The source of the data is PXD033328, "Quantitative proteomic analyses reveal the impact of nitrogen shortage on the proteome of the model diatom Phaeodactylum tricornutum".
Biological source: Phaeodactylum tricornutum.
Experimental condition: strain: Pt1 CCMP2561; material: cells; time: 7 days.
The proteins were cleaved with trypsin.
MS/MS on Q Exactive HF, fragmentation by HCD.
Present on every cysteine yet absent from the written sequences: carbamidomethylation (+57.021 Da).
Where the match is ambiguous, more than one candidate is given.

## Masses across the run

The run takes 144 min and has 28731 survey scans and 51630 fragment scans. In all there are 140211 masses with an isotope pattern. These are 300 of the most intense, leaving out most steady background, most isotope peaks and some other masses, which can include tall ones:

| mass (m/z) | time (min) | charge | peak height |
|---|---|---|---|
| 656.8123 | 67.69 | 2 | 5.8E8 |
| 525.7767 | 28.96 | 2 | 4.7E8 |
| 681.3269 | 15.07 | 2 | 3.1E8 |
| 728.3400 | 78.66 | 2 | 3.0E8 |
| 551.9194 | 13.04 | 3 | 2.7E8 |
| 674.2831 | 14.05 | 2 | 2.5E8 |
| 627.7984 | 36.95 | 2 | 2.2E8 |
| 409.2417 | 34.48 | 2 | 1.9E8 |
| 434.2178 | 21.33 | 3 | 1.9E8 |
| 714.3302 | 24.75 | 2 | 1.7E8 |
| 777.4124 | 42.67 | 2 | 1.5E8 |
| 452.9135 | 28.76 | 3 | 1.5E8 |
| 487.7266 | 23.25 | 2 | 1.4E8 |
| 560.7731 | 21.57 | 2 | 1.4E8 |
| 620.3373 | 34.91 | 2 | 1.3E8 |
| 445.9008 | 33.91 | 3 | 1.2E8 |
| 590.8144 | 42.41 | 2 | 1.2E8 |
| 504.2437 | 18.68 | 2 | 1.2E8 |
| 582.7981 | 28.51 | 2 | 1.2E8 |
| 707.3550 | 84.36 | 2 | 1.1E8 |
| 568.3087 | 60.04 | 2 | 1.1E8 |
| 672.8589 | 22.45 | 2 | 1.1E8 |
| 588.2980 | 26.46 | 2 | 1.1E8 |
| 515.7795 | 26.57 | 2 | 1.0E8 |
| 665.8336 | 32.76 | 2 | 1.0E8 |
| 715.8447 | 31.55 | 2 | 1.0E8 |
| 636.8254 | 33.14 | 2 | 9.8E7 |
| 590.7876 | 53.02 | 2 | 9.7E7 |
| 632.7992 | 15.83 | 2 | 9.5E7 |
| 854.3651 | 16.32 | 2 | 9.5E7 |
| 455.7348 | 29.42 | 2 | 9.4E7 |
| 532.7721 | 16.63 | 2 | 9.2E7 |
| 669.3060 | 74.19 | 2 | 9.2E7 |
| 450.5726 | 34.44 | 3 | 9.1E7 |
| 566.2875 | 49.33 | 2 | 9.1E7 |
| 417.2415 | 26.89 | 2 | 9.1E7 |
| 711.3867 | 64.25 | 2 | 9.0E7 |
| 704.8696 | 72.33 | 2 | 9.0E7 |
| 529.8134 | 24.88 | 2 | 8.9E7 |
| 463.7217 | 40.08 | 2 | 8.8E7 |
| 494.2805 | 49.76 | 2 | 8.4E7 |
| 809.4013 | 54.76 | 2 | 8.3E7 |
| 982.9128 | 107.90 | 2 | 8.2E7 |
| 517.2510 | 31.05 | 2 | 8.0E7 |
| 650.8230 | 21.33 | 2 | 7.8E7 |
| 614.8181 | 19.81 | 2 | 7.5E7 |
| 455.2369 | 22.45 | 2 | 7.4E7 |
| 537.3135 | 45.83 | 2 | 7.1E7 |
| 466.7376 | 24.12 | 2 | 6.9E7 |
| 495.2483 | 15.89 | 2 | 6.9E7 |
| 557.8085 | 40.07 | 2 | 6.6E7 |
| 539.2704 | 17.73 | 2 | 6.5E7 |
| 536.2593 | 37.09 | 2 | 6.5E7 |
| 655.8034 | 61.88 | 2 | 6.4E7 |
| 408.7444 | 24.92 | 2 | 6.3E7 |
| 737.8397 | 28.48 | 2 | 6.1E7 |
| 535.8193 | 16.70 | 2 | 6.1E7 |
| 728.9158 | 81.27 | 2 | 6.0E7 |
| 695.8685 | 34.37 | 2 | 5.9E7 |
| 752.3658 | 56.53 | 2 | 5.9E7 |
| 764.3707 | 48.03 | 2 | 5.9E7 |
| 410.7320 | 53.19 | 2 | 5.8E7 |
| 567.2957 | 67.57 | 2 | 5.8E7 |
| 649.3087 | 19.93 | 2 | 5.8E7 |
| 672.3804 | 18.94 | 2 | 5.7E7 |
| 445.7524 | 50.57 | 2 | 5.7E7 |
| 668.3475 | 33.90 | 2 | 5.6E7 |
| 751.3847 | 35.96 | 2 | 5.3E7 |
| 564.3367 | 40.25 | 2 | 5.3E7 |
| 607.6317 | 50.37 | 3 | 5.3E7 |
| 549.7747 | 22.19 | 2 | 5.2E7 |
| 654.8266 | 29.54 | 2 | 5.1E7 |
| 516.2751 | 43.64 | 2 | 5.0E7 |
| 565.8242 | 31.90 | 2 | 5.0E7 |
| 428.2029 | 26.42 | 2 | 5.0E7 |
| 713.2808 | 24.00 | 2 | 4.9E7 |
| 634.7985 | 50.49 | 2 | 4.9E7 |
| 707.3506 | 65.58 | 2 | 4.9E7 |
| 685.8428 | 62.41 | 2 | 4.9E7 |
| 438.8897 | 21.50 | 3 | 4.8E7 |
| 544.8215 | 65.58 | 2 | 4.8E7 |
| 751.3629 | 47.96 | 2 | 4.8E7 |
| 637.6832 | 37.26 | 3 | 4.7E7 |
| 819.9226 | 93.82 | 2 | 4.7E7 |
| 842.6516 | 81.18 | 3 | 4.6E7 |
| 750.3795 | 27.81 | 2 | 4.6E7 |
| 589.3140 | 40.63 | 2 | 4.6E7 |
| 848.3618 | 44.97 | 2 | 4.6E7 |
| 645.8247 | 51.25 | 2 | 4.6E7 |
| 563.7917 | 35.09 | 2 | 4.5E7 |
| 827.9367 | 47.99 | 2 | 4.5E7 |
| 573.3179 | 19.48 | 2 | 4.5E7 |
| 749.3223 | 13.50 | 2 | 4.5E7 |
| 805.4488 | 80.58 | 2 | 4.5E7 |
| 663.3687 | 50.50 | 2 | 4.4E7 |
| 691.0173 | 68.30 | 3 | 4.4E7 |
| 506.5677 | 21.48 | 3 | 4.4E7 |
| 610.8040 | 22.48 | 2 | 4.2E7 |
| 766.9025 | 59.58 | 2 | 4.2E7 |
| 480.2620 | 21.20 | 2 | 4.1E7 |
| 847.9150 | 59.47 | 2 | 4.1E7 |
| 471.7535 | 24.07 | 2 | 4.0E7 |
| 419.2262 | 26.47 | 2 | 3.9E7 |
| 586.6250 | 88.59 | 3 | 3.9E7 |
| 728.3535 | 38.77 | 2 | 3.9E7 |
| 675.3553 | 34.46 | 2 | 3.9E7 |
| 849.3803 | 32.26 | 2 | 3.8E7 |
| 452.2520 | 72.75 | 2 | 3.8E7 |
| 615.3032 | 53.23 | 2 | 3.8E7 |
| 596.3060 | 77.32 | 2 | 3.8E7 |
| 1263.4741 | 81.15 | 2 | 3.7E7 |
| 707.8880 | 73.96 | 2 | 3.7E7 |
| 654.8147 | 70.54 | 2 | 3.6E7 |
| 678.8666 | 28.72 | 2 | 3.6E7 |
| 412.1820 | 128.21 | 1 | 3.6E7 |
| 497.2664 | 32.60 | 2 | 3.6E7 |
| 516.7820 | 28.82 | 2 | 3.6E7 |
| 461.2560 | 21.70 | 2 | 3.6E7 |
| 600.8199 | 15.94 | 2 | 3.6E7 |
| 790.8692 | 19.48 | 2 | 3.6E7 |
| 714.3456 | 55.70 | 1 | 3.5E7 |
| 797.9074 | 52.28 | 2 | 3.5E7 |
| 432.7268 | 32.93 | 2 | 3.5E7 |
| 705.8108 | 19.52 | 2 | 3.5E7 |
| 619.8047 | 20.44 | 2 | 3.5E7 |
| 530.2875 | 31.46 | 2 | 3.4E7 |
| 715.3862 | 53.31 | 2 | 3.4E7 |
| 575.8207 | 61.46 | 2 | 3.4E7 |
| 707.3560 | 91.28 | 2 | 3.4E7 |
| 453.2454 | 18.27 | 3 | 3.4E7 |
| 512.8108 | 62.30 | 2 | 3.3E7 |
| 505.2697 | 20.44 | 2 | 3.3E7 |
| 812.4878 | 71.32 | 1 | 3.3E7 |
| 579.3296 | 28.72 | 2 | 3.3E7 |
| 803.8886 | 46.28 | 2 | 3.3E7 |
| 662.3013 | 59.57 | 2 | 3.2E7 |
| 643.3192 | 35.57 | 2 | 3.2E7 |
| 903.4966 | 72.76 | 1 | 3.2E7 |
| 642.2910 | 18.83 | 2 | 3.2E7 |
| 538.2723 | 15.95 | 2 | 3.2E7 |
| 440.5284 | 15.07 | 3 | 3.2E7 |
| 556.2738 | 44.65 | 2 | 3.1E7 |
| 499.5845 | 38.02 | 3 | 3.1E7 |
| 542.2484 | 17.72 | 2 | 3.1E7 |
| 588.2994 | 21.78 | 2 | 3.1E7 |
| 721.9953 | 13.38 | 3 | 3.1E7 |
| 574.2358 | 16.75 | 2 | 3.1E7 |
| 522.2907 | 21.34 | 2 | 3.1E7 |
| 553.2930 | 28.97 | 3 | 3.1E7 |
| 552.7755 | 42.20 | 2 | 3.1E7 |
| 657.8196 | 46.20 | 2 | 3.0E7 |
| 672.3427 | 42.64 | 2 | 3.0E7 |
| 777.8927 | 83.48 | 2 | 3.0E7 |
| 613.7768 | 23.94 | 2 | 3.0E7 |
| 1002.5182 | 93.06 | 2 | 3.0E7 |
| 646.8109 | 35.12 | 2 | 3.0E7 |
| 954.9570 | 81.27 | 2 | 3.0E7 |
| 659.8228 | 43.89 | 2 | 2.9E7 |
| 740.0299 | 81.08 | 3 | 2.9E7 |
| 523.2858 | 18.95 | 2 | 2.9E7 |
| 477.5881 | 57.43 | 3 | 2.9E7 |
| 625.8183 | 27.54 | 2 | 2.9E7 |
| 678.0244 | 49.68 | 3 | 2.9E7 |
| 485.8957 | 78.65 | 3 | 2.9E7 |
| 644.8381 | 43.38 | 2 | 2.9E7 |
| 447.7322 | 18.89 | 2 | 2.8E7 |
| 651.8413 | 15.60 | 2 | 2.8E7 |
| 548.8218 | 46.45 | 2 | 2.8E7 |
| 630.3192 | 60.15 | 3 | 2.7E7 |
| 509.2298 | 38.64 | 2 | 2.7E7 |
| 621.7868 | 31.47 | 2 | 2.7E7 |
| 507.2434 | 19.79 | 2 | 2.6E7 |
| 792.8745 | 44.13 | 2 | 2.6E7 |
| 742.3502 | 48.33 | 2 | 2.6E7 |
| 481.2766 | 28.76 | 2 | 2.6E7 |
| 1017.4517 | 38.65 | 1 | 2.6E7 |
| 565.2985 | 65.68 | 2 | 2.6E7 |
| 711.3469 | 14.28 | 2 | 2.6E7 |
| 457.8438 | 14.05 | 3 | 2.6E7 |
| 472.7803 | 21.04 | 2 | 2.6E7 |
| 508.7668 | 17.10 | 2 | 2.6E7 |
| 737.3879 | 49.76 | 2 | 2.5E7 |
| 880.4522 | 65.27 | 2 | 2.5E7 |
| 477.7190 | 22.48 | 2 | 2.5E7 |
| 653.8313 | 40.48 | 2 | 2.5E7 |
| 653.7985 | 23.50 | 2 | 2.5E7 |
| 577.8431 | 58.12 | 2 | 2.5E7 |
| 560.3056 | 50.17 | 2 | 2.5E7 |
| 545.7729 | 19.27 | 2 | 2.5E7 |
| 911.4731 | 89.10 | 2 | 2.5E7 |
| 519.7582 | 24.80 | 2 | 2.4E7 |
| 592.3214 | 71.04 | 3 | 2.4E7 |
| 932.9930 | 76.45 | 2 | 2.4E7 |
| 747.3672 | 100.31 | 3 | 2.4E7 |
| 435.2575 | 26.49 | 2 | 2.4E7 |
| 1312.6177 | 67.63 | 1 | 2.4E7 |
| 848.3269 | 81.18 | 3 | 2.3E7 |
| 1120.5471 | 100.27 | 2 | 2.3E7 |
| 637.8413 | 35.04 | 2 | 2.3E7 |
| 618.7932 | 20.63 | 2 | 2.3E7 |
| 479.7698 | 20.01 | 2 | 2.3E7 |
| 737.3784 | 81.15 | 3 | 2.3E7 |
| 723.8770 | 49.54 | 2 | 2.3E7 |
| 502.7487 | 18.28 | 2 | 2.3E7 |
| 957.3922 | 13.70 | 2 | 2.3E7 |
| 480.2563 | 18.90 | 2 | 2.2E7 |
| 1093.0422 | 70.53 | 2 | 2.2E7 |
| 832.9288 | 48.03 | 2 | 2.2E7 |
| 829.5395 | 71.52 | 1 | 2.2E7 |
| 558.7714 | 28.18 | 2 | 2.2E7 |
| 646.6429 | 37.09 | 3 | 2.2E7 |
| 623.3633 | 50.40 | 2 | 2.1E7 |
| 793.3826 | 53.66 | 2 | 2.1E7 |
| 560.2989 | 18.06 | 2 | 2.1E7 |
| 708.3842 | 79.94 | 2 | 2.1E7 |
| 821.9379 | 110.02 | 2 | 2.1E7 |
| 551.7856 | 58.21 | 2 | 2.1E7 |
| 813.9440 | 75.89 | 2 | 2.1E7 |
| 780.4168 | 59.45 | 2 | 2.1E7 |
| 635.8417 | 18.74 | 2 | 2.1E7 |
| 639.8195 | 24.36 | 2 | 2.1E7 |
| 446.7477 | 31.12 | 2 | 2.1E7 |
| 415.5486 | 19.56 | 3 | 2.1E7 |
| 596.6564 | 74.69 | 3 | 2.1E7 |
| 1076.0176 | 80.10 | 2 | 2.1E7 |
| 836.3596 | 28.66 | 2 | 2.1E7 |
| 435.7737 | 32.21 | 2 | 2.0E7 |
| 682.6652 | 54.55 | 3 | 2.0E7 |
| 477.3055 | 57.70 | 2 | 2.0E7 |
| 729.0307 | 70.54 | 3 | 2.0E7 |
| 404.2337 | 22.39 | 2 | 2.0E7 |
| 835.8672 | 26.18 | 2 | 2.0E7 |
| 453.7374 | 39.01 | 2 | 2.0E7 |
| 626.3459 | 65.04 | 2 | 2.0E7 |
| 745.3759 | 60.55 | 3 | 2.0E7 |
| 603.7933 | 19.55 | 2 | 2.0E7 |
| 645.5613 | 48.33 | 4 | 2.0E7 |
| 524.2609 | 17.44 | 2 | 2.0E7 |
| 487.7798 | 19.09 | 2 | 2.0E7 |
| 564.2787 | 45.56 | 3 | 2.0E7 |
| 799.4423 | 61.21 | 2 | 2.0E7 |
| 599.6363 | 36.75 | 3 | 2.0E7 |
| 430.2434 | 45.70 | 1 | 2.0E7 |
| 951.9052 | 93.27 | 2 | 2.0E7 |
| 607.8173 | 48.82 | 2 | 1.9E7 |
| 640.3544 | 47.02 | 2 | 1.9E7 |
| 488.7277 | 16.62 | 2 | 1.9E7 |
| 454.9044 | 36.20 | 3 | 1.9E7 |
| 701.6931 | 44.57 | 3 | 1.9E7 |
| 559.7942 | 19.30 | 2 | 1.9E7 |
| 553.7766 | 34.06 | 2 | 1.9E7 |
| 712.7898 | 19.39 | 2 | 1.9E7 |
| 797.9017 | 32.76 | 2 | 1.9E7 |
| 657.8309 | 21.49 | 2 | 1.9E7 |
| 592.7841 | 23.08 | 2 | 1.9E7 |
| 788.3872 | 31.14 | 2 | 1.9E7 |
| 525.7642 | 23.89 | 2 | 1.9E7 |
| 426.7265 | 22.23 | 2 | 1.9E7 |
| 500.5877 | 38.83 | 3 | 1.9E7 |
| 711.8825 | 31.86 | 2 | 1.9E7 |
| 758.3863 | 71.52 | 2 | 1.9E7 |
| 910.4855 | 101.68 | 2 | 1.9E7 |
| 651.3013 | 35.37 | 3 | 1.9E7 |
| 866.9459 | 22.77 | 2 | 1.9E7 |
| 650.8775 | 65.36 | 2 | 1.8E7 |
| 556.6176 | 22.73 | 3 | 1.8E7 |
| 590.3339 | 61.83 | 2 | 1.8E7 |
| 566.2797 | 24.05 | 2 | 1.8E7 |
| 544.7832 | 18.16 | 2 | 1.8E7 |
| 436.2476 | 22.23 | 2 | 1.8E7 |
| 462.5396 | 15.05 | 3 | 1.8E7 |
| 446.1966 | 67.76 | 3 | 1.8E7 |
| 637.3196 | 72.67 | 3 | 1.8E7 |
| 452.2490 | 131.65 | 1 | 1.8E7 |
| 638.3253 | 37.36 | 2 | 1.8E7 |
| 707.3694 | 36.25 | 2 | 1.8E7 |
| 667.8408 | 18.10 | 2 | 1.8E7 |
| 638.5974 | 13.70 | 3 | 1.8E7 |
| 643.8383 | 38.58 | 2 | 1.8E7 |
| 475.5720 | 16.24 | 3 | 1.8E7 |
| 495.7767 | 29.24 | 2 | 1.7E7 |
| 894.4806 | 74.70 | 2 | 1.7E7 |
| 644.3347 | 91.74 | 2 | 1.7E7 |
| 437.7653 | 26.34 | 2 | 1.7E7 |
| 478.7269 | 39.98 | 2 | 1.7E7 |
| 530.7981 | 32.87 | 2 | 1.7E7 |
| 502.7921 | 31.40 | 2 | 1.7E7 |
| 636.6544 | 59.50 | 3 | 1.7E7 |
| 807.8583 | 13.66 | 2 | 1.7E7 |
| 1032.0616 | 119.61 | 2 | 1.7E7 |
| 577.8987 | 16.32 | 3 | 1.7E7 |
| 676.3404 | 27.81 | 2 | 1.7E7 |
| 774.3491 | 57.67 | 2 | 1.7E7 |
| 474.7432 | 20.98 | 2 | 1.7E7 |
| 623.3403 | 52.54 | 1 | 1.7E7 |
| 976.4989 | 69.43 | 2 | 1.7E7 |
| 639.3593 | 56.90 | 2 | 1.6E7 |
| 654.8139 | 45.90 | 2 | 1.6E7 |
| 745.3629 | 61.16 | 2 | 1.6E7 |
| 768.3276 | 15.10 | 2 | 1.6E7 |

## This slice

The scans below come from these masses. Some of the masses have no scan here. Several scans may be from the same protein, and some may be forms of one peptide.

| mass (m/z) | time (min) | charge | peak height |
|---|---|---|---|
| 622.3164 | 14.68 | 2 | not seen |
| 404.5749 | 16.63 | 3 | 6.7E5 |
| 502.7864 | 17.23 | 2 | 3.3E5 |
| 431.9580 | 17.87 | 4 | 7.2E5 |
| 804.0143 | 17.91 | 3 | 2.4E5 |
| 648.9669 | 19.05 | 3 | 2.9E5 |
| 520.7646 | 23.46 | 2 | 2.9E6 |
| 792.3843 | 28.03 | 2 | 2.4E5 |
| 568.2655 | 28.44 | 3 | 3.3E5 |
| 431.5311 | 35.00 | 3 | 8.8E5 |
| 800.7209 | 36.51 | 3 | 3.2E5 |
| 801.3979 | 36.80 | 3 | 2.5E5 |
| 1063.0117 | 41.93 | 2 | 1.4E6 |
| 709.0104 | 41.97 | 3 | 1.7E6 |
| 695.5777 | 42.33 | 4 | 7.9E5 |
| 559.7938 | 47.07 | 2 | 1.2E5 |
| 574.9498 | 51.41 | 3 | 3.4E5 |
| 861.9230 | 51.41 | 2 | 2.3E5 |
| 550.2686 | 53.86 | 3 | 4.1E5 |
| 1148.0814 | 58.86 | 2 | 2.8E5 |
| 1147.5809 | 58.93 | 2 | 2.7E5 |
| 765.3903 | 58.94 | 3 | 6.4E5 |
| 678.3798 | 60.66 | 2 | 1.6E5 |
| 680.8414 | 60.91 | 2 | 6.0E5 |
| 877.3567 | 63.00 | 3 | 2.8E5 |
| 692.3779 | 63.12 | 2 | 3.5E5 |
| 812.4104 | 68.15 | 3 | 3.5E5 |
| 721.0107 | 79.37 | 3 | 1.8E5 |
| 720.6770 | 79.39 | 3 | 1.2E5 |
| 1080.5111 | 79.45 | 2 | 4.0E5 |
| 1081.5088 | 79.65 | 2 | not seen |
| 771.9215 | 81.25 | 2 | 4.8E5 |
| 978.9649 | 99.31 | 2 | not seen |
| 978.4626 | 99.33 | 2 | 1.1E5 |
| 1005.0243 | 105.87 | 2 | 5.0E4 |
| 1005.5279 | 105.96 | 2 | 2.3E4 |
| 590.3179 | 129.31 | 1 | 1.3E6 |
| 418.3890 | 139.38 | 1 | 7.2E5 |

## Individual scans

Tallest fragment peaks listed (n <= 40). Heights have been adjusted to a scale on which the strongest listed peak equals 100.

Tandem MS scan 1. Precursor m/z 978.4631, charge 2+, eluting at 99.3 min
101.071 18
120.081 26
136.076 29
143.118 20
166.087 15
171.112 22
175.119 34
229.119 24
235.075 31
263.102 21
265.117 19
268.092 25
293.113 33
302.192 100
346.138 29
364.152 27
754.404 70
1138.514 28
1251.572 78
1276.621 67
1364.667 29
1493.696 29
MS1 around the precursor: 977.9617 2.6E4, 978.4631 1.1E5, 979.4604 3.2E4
Assigned peaks: Imm-Y at 136.076, int. AV-CO at 143.118, int. AV at 171.112, y1 at 175.119, int. VE at 229.119, a2 at 265.117, b2 at 293.113, b3-H2O at 346.138, b3 at 364.152, y9 at 1138.514, y10 at 1251.572, y11 at 1364.667, y12 at 1493.696
Match: EYAVEILDENAEEYLR
Estimated confidence: highly likely
Source protein: EGF-like domain-containing protein (PHATRDRAFT_42990, B7FQ92)

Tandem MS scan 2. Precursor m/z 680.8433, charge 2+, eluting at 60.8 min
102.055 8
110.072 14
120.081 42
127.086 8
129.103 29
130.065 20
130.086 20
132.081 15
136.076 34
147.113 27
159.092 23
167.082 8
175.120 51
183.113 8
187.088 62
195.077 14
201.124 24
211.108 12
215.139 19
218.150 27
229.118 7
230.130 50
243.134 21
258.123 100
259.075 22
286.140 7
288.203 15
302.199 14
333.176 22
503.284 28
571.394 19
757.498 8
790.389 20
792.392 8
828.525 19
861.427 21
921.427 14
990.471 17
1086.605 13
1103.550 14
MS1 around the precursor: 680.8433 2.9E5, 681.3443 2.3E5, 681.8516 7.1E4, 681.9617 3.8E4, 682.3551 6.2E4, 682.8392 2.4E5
Assigned peaks: Imm-E at 102.055, y1-H2O at 129.103, y1-NH3 at 130.086, y1 at 147.113, Imm-W at 159.092, y2-NH3 at 201.124, int. IE-CO at 215.139, y2 at 218.150, int. LD at 229.118, a2 at 230.130, int. IE at 243.134, b2 at 258.123, int. DGL at 286.140, y3 at 333.176, y5 at 503.284, y8 at 790.389, y9 at 861.427, y10 at 990.471, y11 at 1103.550
Match: AWIEAATDGLDAK
Estimated confidence: almost certain
Source protein: Alanine--tRNA ligase (PHATRDRAFT_47999, B7G5M3)

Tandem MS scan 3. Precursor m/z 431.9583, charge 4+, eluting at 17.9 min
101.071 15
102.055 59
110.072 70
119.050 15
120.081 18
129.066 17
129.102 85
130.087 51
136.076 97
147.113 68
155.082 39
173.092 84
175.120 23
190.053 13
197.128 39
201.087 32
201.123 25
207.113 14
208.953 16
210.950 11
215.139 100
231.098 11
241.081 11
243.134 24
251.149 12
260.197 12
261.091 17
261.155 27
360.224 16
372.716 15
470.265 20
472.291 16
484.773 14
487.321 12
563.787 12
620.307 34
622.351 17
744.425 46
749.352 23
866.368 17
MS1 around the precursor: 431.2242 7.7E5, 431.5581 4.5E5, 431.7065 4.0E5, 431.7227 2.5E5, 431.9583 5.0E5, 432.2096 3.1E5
Assigned peaks: y1-H2O at 129.102, y1-NH3 at 130.087, y1 at 147.113, b2-H2O at 197.128, b2 at 215.139, y2 at 260.197
Match: TIGPCKSCMKDADIK as its M+1 isotope
Estimated confidence: less likely
Alternatives: M(ox)QEEHDISQAAHLAK as its M+1 isotope, less likely

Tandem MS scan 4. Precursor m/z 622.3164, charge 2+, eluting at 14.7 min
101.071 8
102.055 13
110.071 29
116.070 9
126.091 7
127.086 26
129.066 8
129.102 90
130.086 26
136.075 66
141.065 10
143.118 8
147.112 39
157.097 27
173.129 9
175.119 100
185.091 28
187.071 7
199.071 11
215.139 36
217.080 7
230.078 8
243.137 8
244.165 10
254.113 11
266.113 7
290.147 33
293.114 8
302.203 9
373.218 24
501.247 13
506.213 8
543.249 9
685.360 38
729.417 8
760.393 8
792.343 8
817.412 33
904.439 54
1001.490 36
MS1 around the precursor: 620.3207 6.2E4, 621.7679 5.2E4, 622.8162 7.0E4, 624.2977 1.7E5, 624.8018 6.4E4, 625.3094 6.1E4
Assigned peaks: Imm-E at 102.055, y1 at 175.119, a2 at 215.139, b2 at 243.137, y3 at 373.218, y10++ at 501.247, y7 at 760.393, y8 at 817.412, y9 at 904.439, y10 at 1001.490
Match: LEPSGSSNVPTR
Estimated confidence: highly likely
Source protein: peptidylprolyl isomerase (PHATRDRAFT_42981, B7FQ81)

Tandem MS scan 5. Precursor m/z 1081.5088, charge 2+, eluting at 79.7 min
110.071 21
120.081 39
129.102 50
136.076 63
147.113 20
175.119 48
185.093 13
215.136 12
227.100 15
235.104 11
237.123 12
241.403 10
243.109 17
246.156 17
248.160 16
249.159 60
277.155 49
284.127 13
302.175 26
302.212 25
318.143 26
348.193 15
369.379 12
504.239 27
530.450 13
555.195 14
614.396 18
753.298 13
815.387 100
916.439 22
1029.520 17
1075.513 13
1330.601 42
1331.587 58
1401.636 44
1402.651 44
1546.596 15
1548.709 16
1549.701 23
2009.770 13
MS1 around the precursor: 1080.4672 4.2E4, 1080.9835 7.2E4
Assigned peaks: Imm-F at 120.081, Imm-Y at 136.076, y1 at 175.119, y2 at 246.156, a2 at 249.159, b2 at 277.155, b3 at 348.193, y4 at 504.239, y7 at 815.387, y8 at 916.439, y9 at 1029.520, y12 at 1330.601, y13 at 1401.636, y13 M+1 at 1402.651, y14 at 1548.709, y14 M+1 at 1549.701
Match: LYATYFAGDELTPVDEEAR as its M+2 isotope
Estimated confidence: almost certain
Source protein: Alanine--tRNA ligase (PHATRDRAFT_47999, B7G5M3)

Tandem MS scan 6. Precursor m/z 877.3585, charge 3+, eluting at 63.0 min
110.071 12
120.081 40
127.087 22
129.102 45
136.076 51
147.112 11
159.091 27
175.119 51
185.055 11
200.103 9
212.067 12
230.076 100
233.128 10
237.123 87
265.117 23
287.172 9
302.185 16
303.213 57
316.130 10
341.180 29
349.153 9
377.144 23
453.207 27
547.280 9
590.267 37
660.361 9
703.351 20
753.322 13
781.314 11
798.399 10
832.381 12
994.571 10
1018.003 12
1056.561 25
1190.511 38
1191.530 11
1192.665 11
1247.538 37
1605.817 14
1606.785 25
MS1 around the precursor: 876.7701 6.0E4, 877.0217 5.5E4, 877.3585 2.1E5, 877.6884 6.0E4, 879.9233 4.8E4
Assigned peaks: Imm-H at 110.071, Imm-F at 120.081, Imm-Y at 136.076, Imm-W at 159.091, y1 at 175.119, b2-H2O at 212.067, b2 at 230.076, int. WE at 316.130, a3 at 349.153, b3 at 377.144, y3 at 453.207, y4 at 590.267, y5 at 703.351, y6 at 832.381, y9 at 1190.511, y10 at 1247.538
Match: DNFWEM(ox)GATGPCGPCTEIHYDR as its M+1 isotope
Estimated confidence: highly likely
Source protein: Alanine--tRNA ligase (PHATRDRAFT_47999, B7G5M3)

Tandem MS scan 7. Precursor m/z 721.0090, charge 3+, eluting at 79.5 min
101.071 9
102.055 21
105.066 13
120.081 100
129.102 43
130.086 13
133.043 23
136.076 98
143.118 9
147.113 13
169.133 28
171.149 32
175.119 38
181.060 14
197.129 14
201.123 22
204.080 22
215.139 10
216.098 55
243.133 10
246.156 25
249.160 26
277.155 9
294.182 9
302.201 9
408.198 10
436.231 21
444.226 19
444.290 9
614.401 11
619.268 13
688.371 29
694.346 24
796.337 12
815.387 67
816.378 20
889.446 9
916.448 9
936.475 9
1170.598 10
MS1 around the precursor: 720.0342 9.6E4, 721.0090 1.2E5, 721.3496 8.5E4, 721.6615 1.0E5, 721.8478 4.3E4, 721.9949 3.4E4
Assigned peaks: Imm-E at 102.055, Imm-F at 120.081, Imm-Y at 136.076, int. PV-CO at 169.133, y1 at 175.119, int. PV at 197.129, int. LT at 215.139, int. EL at 243.133, y2 at 246.156, a2 at 249.160, b2 at 277.155, y7++ at 408.198, y5 at 619.268, y7 at 815.387
Match: LYATYFAGDELTPVDEEAR as its M+1 isotope
Estimated confidence: highly likely
Source protein: Alanine--tRNA ligase (PHATRDRAFT_47999, B7G5M3)

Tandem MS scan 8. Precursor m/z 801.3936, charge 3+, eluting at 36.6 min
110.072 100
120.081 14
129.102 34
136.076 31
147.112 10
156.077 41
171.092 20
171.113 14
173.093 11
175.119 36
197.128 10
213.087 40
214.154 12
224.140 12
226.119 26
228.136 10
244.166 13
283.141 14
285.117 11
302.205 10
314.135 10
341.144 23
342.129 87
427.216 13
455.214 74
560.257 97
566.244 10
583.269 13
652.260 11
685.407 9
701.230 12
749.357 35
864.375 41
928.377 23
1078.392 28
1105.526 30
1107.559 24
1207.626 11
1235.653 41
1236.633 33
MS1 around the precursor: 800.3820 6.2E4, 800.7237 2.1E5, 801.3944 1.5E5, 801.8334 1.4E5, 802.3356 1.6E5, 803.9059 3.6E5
Assigned peaks: nothing assigned
Match: unidentified

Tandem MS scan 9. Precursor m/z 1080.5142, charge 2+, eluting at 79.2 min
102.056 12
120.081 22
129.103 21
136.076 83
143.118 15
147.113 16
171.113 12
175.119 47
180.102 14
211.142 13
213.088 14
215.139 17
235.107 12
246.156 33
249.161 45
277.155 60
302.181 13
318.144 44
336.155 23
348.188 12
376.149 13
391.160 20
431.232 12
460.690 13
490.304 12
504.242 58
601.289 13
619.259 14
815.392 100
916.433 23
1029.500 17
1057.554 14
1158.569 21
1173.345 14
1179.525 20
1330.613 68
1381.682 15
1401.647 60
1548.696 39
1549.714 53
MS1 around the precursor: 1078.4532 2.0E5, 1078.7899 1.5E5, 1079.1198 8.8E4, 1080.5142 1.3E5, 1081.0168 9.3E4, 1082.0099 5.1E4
Assigned peaks: Imm-E at 102.056, Imm-F at 120.081, Imm-Y at 136.076, y1 at 175.119, int. LT at 215.139, int. YA at 235.107, y2 at 246.156, a2 at 249.161, b2 at 277.155, int. YAT-H2O at 318.144, int. YAT at 336.155, b3 at 348.188, int. FAGD at 391.160, b4-H2O at 431.232, y4 at 504.242, y7 at 815.392, y8 at 916.433, y10 at 1158.569, y12 at 1330.613, y13 at 1401.647
Match: LYATYFAGDELTPVDEEAR
Estimated confidence: almost certain
Source protein: Alanine--tRNA ligase (PHATRDRAFT_47999, B7G5M3)

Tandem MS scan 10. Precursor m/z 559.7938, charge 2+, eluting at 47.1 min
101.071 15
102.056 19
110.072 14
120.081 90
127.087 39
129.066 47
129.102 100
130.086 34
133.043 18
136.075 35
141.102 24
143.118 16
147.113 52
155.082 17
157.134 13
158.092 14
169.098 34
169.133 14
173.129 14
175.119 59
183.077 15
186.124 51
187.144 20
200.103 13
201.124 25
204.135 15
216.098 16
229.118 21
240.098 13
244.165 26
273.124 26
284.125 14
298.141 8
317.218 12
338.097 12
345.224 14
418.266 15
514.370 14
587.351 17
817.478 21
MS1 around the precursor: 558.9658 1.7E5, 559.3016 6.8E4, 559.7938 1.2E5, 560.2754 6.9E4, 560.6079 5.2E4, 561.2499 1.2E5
Assigned peaks: nothing assigned
Match: unknown

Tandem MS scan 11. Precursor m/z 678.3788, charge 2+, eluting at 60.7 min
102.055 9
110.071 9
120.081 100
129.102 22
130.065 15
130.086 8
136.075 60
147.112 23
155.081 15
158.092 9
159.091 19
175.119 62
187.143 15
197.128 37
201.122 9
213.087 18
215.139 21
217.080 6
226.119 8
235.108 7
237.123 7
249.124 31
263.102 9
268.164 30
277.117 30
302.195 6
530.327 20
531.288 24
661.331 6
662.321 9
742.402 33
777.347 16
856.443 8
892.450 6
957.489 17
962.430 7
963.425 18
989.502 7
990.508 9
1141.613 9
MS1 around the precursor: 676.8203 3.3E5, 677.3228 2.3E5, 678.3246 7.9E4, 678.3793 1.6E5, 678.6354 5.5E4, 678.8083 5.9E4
Assigned peaks: Imm-E at 102.055, y1-NH3 at 158.092, y1 at 175.119, a2 at 187.143, b2-H2O at 197.128, b2 at 215.139, b3-H2O at 268.164, y4 at 530.327, y6 at 742.402, y7 at 856.443, y8 at 957.489, y10 at 1141.613
Match: ITALTNPDLLER
Estimated confidence: almost certain
Source protein: Proline dehydrogenase (PTTT1_LOCUS6993, A0A8J9TEU8)

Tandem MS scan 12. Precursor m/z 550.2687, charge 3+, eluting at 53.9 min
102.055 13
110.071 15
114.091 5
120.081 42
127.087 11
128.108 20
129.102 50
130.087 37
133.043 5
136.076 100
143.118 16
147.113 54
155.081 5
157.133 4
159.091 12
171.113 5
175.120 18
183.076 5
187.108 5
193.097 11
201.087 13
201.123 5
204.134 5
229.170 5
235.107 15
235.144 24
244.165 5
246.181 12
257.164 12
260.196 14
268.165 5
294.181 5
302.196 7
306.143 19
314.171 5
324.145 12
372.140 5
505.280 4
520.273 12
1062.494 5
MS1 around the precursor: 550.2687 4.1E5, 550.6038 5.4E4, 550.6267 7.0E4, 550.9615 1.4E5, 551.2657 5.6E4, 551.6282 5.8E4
Assigned peaks: Imm-E at 102.055, Imm-H at 110.071, y1-H2O at 129.102, y1-NH3 at 130.087, Imm-C(cam) at 133.043, Imm-Y at 136.076, y1 at 147.113, Imm-W at 159.091, a2 at 235.144, y2 at 246.181, int. ELA at 314.171, int. WH at 324.145, y4 at 505.280, y9 at 1062.494
Match: YVWHEELADCVVK as its M+1 isotope
Estimated confidence: more likely than not
Source protein: Alanine--tRNA ligase (PHATRDRAFT_47999, B7G5M3), if the peptide is right

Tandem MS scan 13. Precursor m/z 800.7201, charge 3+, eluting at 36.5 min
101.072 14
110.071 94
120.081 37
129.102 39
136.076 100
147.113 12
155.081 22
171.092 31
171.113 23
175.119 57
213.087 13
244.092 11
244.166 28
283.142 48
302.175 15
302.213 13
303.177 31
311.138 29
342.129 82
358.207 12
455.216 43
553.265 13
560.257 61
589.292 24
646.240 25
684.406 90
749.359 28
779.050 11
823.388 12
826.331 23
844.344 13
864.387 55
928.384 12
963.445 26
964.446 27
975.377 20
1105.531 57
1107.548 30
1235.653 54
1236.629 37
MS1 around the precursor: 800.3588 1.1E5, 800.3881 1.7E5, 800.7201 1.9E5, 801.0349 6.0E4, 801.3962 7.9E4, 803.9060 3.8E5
Assigned peaks: Imm-Q at 101.072, Imm-H at 110.071, Imm-F at 120.081, y1 at 175.119, y7-CH4SO at 749.359, precursor-CH4SO+++ at 779.050, y8-CH4SO at 864.387, y8 at 928.384, b12 at 1235.653
Match: EADGSLRPLPAQHVDTGM(ox)GFER as its M+1 isotope
Estimated confidence: less likely
Source protein: Alanine--tRNA ligase (PHATRDRAFT_47999, B7G5M3), if the peptide is right

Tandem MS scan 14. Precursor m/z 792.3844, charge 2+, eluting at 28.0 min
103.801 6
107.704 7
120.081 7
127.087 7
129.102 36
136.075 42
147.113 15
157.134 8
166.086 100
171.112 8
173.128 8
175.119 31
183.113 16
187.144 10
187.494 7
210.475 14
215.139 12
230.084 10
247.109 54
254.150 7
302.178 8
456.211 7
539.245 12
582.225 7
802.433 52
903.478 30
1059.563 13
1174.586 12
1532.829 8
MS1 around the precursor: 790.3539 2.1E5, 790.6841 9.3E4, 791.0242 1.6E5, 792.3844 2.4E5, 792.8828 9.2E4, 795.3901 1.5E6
Assigned peaks: y1-H2O at 129.102, Imm-Y at 136.075, y1 at 147.113, b2-CH4SO at 183.113, b2 at 247.109, int. PTEQ at 456.211, b5 at 582.225, y7 at 802.433, y8 at 903.478, y10 at 1059.563, y11 at 1174.586
Match: VM(ox)YDGVTPTEQTVK
Estimated confidence: almost certain
Source protein: EGF-like domain-containing protein (PHATRDRAFT_42990, B7FQ92)

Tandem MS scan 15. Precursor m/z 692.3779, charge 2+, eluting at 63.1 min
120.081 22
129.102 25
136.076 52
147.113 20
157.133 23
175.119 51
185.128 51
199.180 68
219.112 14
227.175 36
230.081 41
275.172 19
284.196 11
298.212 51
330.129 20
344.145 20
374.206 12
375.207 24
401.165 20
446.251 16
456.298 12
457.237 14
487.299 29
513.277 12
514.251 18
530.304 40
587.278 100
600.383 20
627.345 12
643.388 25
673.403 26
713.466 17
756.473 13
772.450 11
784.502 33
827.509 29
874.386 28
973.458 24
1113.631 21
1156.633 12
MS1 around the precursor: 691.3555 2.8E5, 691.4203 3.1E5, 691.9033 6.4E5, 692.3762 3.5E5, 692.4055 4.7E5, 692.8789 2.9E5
Assigned peaks: a2 at 157.133, y1 at 175.119, b2 at 185.128, b3 at 298.212, y5 at 587.278, y8 at 874.386, y9 at 973.458
Match: ALLLVTADPEADR
Estimated confidence: almost certain
Source protein: Alanine--tRNA ligase (PHATRDRAFT_47999, B7G5M3)

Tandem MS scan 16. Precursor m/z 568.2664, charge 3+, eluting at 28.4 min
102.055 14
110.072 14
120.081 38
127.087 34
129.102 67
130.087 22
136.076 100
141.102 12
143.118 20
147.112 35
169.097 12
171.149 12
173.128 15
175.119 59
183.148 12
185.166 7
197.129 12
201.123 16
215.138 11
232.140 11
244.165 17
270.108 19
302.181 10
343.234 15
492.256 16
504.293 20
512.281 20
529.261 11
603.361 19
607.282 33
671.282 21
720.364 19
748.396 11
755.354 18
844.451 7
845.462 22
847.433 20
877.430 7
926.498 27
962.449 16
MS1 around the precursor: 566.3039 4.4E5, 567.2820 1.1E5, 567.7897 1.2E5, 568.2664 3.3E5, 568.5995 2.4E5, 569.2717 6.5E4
Assigned peaks: Imm-E at 102.055, a2 at 129.102, Imm-Y at 136.076, y1 at 175.119, y4-CH4SO at 492.256, b5 at 529.261, y5-CH4SO at 607.282, y5 at 671.282, y6-CH4SO at 720.364, b7 at 755.354
Match: VGKEDPEYIDM(ox)AYR as its M+1 isotope
Estimated confidence: more likely than not
Source protein: Alanine--tRNA ligase (PHATRDRAFT_47999, B7G5M3), if the peptide is right

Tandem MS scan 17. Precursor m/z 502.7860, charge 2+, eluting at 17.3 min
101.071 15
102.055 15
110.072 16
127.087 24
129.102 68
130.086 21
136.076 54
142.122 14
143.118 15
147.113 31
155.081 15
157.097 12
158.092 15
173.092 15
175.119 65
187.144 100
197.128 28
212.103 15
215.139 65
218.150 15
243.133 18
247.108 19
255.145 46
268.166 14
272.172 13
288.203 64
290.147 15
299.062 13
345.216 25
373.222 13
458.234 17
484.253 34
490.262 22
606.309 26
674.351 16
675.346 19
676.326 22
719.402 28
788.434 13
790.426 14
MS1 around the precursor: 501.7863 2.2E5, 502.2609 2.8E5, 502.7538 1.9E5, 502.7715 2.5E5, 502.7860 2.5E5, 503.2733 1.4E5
Assigned peaks: Imm-E at 102.055, y1-H2O at 129.102, y1-NH3 at 130.086, y1 at 147.113, a2 at 187.144, b2-H2O at 197.128, b2 at 215.139, y2 at 218.150, b3-H2O at 268.166, y6 at 606.309, y8 at 790.426
Match: ITAITTGEAK
Estimated confidence: almost certain
Source protein: Alanine--tRNA ligase (PHATRDRAFT_47999, B7G5M3)

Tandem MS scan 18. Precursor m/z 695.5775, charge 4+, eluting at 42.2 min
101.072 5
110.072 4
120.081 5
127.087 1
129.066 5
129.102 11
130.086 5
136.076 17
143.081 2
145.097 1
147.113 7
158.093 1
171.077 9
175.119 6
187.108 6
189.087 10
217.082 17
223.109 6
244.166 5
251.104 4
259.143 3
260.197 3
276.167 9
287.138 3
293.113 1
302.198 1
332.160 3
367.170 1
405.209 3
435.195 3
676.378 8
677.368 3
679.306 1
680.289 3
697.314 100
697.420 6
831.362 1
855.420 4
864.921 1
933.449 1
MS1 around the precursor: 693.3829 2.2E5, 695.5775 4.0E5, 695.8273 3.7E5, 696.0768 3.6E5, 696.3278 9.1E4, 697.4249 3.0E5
Assigned peaks: Imm-H at 110.072, Imm-F at 120.081, y1-H2O at 129.102, y1-NH3 at 130.086, Imm-Y at 136.076, y1 at 147.113, a2 at 189.087, b2 at 217.082, y2 at 260.197, int. AHGT at 367.170, y7 at 855.420
Match: TDVSYVNAHGTSTAYNDKFETM(ox)ALK
Estimated confidence: about even
Source protein: Nodulation protein E (KASII, A0A1P8BJW1), if the peptide is right

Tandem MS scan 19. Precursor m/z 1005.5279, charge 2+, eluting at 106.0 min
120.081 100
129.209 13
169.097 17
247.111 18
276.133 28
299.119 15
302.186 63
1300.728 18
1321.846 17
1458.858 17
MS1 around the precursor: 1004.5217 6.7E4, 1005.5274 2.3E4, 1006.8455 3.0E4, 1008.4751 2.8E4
Assigned peaks: Imm-F at 120.081, int. VM(ox) at 247.111, b3 at 276.133, y14 at 1300.728
Match: AGFVM(ox)GEGAGVVVLESLASAK as its M+2 isotope
Estimated confidence: about even
Source protein: Nodulation protein E (KASII, A0A1P8BJW1), if the peptide is right

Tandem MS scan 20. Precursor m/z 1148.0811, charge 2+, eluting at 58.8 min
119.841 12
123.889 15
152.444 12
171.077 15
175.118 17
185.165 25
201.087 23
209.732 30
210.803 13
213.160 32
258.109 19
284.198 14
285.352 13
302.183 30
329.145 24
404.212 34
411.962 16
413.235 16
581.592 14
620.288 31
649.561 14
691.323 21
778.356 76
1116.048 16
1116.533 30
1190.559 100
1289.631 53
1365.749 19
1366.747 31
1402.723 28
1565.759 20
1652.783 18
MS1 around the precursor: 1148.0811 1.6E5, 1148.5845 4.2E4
Assigned peaks: a2 at 185.165, int. AE at 201.087, b2 at 213.160, int. EQ at 258.109, b3 at 284.198, int. AEQ at 329.145, y4 at 404.212, b4 at 413.235, y6 at 620.288, y7 at 691.323, y8 at 778.356, y11-NH3 at 1116.533, y12 at 1190.559, y13 at 1289.631, y14 at 1402.723, y15 at 1565.759, y16 at 1652.783
Match: LVAEQTSYLVGQNISATDDAAK as its M+1 isotope
Estimated confidence: almost certain
Source protein: Alanine--tRNA ligase (PHATRDRAFT_47999, B7G5M3)

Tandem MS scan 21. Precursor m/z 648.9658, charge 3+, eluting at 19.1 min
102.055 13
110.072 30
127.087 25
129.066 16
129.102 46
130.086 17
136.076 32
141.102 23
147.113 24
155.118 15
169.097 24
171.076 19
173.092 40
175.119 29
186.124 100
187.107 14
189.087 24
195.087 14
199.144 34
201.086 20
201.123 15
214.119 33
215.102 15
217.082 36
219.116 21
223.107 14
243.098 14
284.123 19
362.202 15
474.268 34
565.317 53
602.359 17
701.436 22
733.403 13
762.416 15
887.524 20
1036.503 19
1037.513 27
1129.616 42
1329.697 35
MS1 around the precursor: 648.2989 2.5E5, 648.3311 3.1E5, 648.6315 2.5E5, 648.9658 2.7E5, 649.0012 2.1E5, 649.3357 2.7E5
Assigned peaks: Imm-H at 110.072, y1-H2O at 129.102, y1-NH3 at 130.086, Imm-Y at 136.076, y1 at 147.113, a2 at 189.087, b2 at 217.082
Match: TDVSYVNAHGTSTAYNDK as its M+2 isotope
Estimated confidence: about even
Source protein: Nodulation protein E (KASII, A0A1P8BJW1), if the peptide is right

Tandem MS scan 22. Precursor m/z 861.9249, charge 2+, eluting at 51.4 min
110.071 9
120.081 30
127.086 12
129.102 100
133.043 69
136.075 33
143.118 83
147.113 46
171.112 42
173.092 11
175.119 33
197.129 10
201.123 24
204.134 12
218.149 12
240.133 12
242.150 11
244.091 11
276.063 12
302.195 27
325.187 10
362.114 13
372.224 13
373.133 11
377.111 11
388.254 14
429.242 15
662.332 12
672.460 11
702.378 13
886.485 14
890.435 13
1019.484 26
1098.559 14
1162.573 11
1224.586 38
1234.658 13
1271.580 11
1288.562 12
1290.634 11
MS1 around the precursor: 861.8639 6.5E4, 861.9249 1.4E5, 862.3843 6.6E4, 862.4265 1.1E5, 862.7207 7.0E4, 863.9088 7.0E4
Assigned peaks: y1-H2O at 129.102, a2 at 143.118, y1 at 147.113, b2 at 171.112, y2-NH3 at 201.123, y2 at 218.149, b3 at 242.150, b4-H2O at 325.187, y4 at 388.254, y7 at 702.378, y11 at 1162.573
Match: GLATAM(ox)EM(ox)ALDQAGIAK
Estimated confidence: almost certain
Source protein: Nodulation protein E (KASII, A0A1P8BJW1)

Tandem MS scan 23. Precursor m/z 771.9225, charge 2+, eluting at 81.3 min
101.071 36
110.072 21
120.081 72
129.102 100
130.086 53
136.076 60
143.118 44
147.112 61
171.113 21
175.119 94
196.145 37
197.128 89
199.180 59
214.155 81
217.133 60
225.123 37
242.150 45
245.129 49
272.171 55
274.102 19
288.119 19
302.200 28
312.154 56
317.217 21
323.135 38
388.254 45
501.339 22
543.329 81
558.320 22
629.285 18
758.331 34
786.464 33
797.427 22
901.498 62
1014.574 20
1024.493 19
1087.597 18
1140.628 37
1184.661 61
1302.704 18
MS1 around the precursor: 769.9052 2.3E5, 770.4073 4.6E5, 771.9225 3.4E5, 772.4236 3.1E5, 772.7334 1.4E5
Assigned peaks: a1 at 101.071, y1-H2O at 129.102, y1-NH3 at 130.086, y1 at 147.112, a2 at 214.155, b2-NH3 at 225.123, b2 at 242.150, int. SAE at 288.119, b3-NH3 at 312.154, y3 at 317.217, y4 at 388.254, y5 at 501.339, y8 at 786.464, y9 at 901.498, y10 at 1014.574, b10-H2O at 1024.493
Match: QLSAELDGLDIAAVK
Estimated confidence: almost certain
Source protein: Alanine--tRNA ligase (PHATRDRAFT_47999, B7G5M3)

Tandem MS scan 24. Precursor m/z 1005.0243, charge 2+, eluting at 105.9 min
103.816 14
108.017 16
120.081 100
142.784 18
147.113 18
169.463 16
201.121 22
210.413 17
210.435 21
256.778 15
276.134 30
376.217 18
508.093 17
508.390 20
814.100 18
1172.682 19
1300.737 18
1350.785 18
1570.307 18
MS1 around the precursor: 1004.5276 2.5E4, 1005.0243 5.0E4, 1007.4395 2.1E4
Assigned peaks: Imm-F at 120.081, y1 at 147.113, y2-NH3 at 201.121, b3 at 276.134, y4 at 376.217, y12 at 1172.682, y14 at 1300.737
Match: AGFVM(ox)GEGAGVVVLESLASAK as its M+1 isotope
Estimated confidence: highly likely
Source protein: Nodulation protein E (KASII, A0A1P8BJW1)

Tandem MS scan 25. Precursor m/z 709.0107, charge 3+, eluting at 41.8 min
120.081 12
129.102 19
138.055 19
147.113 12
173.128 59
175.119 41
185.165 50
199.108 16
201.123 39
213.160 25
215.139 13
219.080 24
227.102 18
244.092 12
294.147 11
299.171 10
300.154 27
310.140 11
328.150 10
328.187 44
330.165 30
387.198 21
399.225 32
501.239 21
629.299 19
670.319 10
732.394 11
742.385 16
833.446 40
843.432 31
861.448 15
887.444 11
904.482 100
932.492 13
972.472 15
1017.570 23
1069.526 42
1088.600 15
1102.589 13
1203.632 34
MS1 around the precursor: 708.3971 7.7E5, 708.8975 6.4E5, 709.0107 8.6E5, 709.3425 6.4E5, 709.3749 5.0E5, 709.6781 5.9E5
Assigned peaks: y1 at 175.119, int. DAG at 244.092, b3 at 299.171, int. TPE-H2O at 310.140, int. TPE at 328.150, y3 at 387.198, y4 at 501.239, y5 at 629.299, b7 at 670.319, y6 at 742.385, y7 at 843.432, y8 at 972.472, y9 at 1069.526
Match: QAVQDAGLGDTPETLQNPDR
Estimated confidence: almost certain
Source protein: Nodulation protein E (KASII, A0A1P8BJW1)
Likely interfering peptide: VIDAIATQNITTR (2+), giving b2 at 213.160, b3 at 328.187, b4 at 399.225, y7 at 833.446, y8 at 904.482, y9 at 1017.570, y10 at 1088.600, y11 at 1203.632

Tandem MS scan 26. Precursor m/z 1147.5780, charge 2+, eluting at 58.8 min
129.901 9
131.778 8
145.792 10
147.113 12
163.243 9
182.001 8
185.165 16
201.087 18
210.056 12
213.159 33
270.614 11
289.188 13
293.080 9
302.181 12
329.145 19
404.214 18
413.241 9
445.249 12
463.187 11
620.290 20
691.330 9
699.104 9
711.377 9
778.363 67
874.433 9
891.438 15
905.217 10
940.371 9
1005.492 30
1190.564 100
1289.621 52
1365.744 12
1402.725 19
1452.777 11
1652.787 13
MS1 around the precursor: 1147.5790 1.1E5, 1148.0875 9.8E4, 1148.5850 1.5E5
Assigned peaks: y1 at 147.113, a2 at 185.165, int. AE at 201.087, b2 at 213.159, y3 at 289.188, int. AEQ at 329.145, y4 at 404.214, b4 at 413.241, y6 at 620.290, y7 at 691.330, b7-H2O at 711.377, y8 at 778.363, b8-H2O at 874.433, y9 at 891.438, y10 at 1005.492, y12 at 1190.564, y13 at 1289.621, y14 at 1402.725, y16 at 1652.787
Match: LVAEQTSYLVGQNISATDDAAK
Estimated confidence: almost certain
Source protein: Alanine--tRNA ligase (PHATRDRAFT_47999, B7G5M3)

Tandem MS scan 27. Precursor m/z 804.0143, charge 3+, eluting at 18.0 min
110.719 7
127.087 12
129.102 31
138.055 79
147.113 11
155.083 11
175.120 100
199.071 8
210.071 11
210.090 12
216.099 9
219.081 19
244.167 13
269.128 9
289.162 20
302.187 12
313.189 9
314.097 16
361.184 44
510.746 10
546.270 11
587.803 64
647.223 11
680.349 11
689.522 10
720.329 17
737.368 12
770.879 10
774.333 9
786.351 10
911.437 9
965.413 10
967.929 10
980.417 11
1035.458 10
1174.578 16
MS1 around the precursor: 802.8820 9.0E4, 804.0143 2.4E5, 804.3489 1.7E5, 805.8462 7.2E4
Assigned peaks: b2-CH4SO at 155.083, y1 at 175.120, int. AGS at 216.099, b2 at 219.081, b3-CH4SO at 269.128, y3 at 361.184, y9++ at 510.746, y10++ at 546.270, y12++ at 680.349, y6 at 720.329, y13++ at 737.368, y14-NH3++ at 786.351, b17++ at 967.929, y17-NH3++ at 980.417
Match: AM(ox)NTNCNDNPK(carb)AGSRPFDADR
Estimated confidence: less likely
Source protein: Nodulation protein E (KASII, A0A1P8BJW1), if the peptide is right

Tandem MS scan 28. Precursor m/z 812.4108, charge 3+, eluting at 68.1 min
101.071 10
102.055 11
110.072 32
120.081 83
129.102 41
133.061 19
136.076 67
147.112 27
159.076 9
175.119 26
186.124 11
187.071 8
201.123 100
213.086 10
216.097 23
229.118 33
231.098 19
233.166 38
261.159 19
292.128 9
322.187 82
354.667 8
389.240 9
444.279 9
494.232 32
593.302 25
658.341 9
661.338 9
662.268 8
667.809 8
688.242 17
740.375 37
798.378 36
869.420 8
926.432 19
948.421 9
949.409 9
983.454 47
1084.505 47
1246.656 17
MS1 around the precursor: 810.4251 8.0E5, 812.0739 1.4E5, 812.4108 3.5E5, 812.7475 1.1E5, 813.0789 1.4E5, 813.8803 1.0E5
Assigned peaks: Imm-Q at 101.071, Imm-E at 102.055, y1-H2O at 129.102, Imm-Y at 136.076, y1 at 147.112, y3 at 389.240, b6-H2O at 494.232, b9 at 798.378, y12 at 1246.656
Match: GGGKPDSAQYQVSGVEAVDTVLEK as its M+1 isotope
Estimated confidence: about even
Source protein: Alanine--tRNA ligase (PHATRDRAFT_47999, B7G5M3), if the peptide is right

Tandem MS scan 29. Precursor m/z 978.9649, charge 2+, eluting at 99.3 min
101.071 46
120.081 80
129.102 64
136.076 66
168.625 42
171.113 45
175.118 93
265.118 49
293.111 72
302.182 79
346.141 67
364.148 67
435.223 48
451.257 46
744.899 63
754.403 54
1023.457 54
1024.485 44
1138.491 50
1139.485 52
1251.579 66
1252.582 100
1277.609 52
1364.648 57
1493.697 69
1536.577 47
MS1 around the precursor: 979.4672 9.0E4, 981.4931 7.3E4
Assigned peaks: Imm-Y at 136.076, int. AV at 171.113, y1 at 175.118, a2 at 265.118, b2 at 293.111, b3-H2O at 346.141, b3 at 364.148, y3 at 451.257, y8 at 1023.457, y9 at 1138.491, y9 M+1 at 1139.485, y10 at 1251.579, y10 M+1 at 1252.582, y11 at 1364.648, y12 at 1493.697
Match: EYAVEILDENAEEYLR as its M+1 isotope
Estimated confidence: almost certain
Source protein: EGF-like domain-containing protein (PHATRDRAFT_42990, B7FQ92)

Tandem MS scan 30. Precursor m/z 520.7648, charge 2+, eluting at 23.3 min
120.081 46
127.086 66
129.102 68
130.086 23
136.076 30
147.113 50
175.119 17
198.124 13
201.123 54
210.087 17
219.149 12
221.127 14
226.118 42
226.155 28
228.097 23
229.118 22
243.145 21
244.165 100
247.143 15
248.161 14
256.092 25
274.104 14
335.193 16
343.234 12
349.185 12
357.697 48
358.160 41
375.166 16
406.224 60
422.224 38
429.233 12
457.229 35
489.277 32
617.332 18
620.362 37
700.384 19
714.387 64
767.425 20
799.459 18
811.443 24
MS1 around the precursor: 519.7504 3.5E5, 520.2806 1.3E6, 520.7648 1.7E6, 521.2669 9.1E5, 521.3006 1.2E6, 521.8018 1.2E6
Assigned peaks: Imm-F at 120.081, y1-H2O at 129.102, y1-NH3 at 130.086, y1 at 147.113, y2 at 248.161, b3-H2O at 256.092, b3 at 274.104, y3 at 335.193, y4 at 422.224, y6 at 620.362, y7 at 767.425
Match: DGTFVVSSTK
Estimated confidence: almost certain
Source protein: Nodulation protein E (KASII, A0A1P8BJW1)
Likely interfering peptide: DLPPQSIGGR (2+), giving y1 at 175.119, b2 at 229.118, y5 at 489.277, y6 at 617.332, y7 at 714.387, y8 at 811.443

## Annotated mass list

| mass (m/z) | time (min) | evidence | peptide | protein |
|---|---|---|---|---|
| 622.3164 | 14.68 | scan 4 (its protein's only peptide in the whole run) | LEPSGSSNVPTR | peptidylprolyl isomerase (B7FQ81) (rests on one peptide) |
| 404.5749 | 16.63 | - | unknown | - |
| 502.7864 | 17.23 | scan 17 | ITAITTGEAK | Alanine--tRNA ligase (B7G5M3) |
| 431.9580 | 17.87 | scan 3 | TIGPCKSCMKDADIK as its M+1 isotope (only a guess) | - |
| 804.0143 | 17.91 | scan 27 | AM(ox)NTNCNDNPK(carb)AGSRPFDADR (only a guess) | KASII, if the peptide is right |
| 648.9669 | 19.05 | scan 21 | TDVSYVNAHGTSTAYNDK as its M+2 isotope (uncertain) | KASII, if the peptide is right |
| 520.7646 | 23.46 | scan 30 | DGTFVVSSTK | KASII |
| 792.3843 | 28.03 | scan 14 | VM(ox)YDGVTPTEQTVK | EGF-like domain-containing protein (B7FQ92) |
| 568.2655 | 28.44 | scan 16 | VGKEDPEYIDM(ox)AYR as its M+1 isotope (uncertain) | Alanine--tRNA ligase (B7G5M3), if the peptide is right |
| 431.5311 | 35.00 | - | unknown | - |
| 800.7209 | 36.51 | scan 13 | EADGSLRPLPAQHVDTGM(ox)GFER as its M+1 isotope (only a guess) | Alanine--tRNA ligase (B7G5M3), if the peptide is right |
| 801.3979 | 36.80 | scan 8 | unknown | - |
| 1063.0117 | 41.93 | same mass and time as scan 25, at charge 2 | QAVQDAGLGDTPETLQNPDR | KASII |
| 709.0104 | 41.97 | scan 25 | QAVQDAGLGDTPETLQNPDR | KASII |
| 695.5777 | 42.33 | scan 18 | TDVSYVNAHGTSTAYNDKFETM(ox)ALK (uncertain) | KASII, if the peptide is right |
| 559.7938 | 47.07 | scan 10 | unknown | - |
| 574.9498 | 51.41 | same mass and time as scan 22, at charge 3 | GLATAM(ox)EM(ox)ALDQAGIAK | KASII |
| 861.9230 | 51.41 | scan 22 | GLATAM(ox)EM(ox)ALDQAGIAK | KASII |
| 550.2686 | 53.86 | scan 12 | YVWHEELADCVVK as its M+1 isotope (uncertain) | Alanine--tRNA ligase (B7G5M3), if the peptide is right |
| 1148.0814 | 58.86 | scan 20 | LVAEQTSYLVGQNISATDDAAK as its M+1 isotope | Alanine--tRNA ligase (B7G5M3) |
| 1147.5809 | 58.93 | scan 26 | LVAEQTSYLVGQNISATDDAAK | Alanine--tRNA ligase (B7G5M3) |
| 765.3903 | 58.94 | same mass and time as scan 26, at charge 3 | LVAEQTSYLVGQNISATDDAAK | Alanine--tRNA ligase (B7G5M3) |
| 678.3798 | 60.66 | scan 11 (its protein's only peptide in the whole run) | ITALTNPDLLER | Proline dehydrogenase (A0A8J9TEU8) (rests on one peptide) |
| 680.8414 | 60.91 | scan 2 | AWIEAATDGLDAK | Alanine--tRNA ligase (B7G5M3) |
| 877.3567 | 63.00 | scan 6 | DNFWEM(ox)GATGPCGPCTEIHYDR as its M+1 isotope | Alanine--tRNA ligase (B7G5M3) |
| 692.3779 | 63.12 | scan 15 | ALLLVTADPEADR | Alanine--tRNA ligase (B7G5M3) |
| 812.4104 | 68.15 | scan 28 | GGGKPDSAQYQVSGVEAVDTVLEK as its M+1 isotope (uncertain) | Alanine--tRNA ligase (B7G5M3), if the peptide is right |
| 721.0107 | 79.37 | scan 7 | LYATYFAGDELTPVDEEAR as its M+1 isotope | Alanine--tRNA ligase (B7G5M3) |
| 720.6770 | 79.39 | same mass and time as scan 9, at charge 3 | LYATYFAGDELTPVDEEAR | Alanine--tRNA ligase (B7G5M3) |
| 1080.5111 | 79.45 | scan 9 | LYATYFAGDELTPVDEEAR | Alanine--tRNA ligase (B7G5M3) |
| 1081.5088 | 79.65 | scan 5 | LYATYFAGDELTPVDEEAR as its M+2 isotope | Alanine--tRNA ligase (B7G5M3) |
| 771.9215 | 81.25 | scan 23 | QLSAELDGLDIAAVK | Alanine--tRNA ligase (B7G5M3) |
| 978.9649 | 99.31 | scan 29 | EYAVEILDENAEEYLR as its M+1 isotope | EGF-like domain-containing protein (B7FQ92) |
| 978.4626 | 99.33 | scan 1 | EYAVEILDENAEEYLR | EGF-like domain-containing protein (B7FQ92) |
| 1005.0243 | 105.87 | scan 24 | AGFVM(ox)GEGAGVVVLESLASAK as its M+1 isotope | KASII |
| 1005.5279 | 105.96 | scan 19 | AGFVM(ox)GEGAGVVVLESLASAK as its M+2 isotope (uncertain) | KASII, if the peptide is right |
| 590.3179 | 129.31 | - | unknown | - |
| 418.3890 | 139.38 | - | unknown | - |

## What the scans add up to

- Scans 1, 14 and 29: 2 peptides of EGF-like domain-containing protein (PHATRDRAFT_42990, B7FQ92). These scans cover residues 281-294 and 376-391 of its 889 residues.
- Scans 2, 5, 6, 7, 9, 15, 17, 20, 23 and 26: 7 peptides of Alanine--tRNA ligase (PHATRDRAFT_47999, B7G5M3). These scans cover residues 144-162, 181-202, 478-499, 775-784, 814-828, 885-897 and 915-927 of its 955 residues. Scans 12, 13, 16 and 28 may belong here too.
- Scans 22, 24, 25 and 30: 4 peptides of Nodulation protein E (KASII, A0A1P8BJW1). These scans cover residues 149-168, 298-318, 349-365 and 401-410 of its 488 residues. Scans 18, 19, 21 and 27 may belong here too.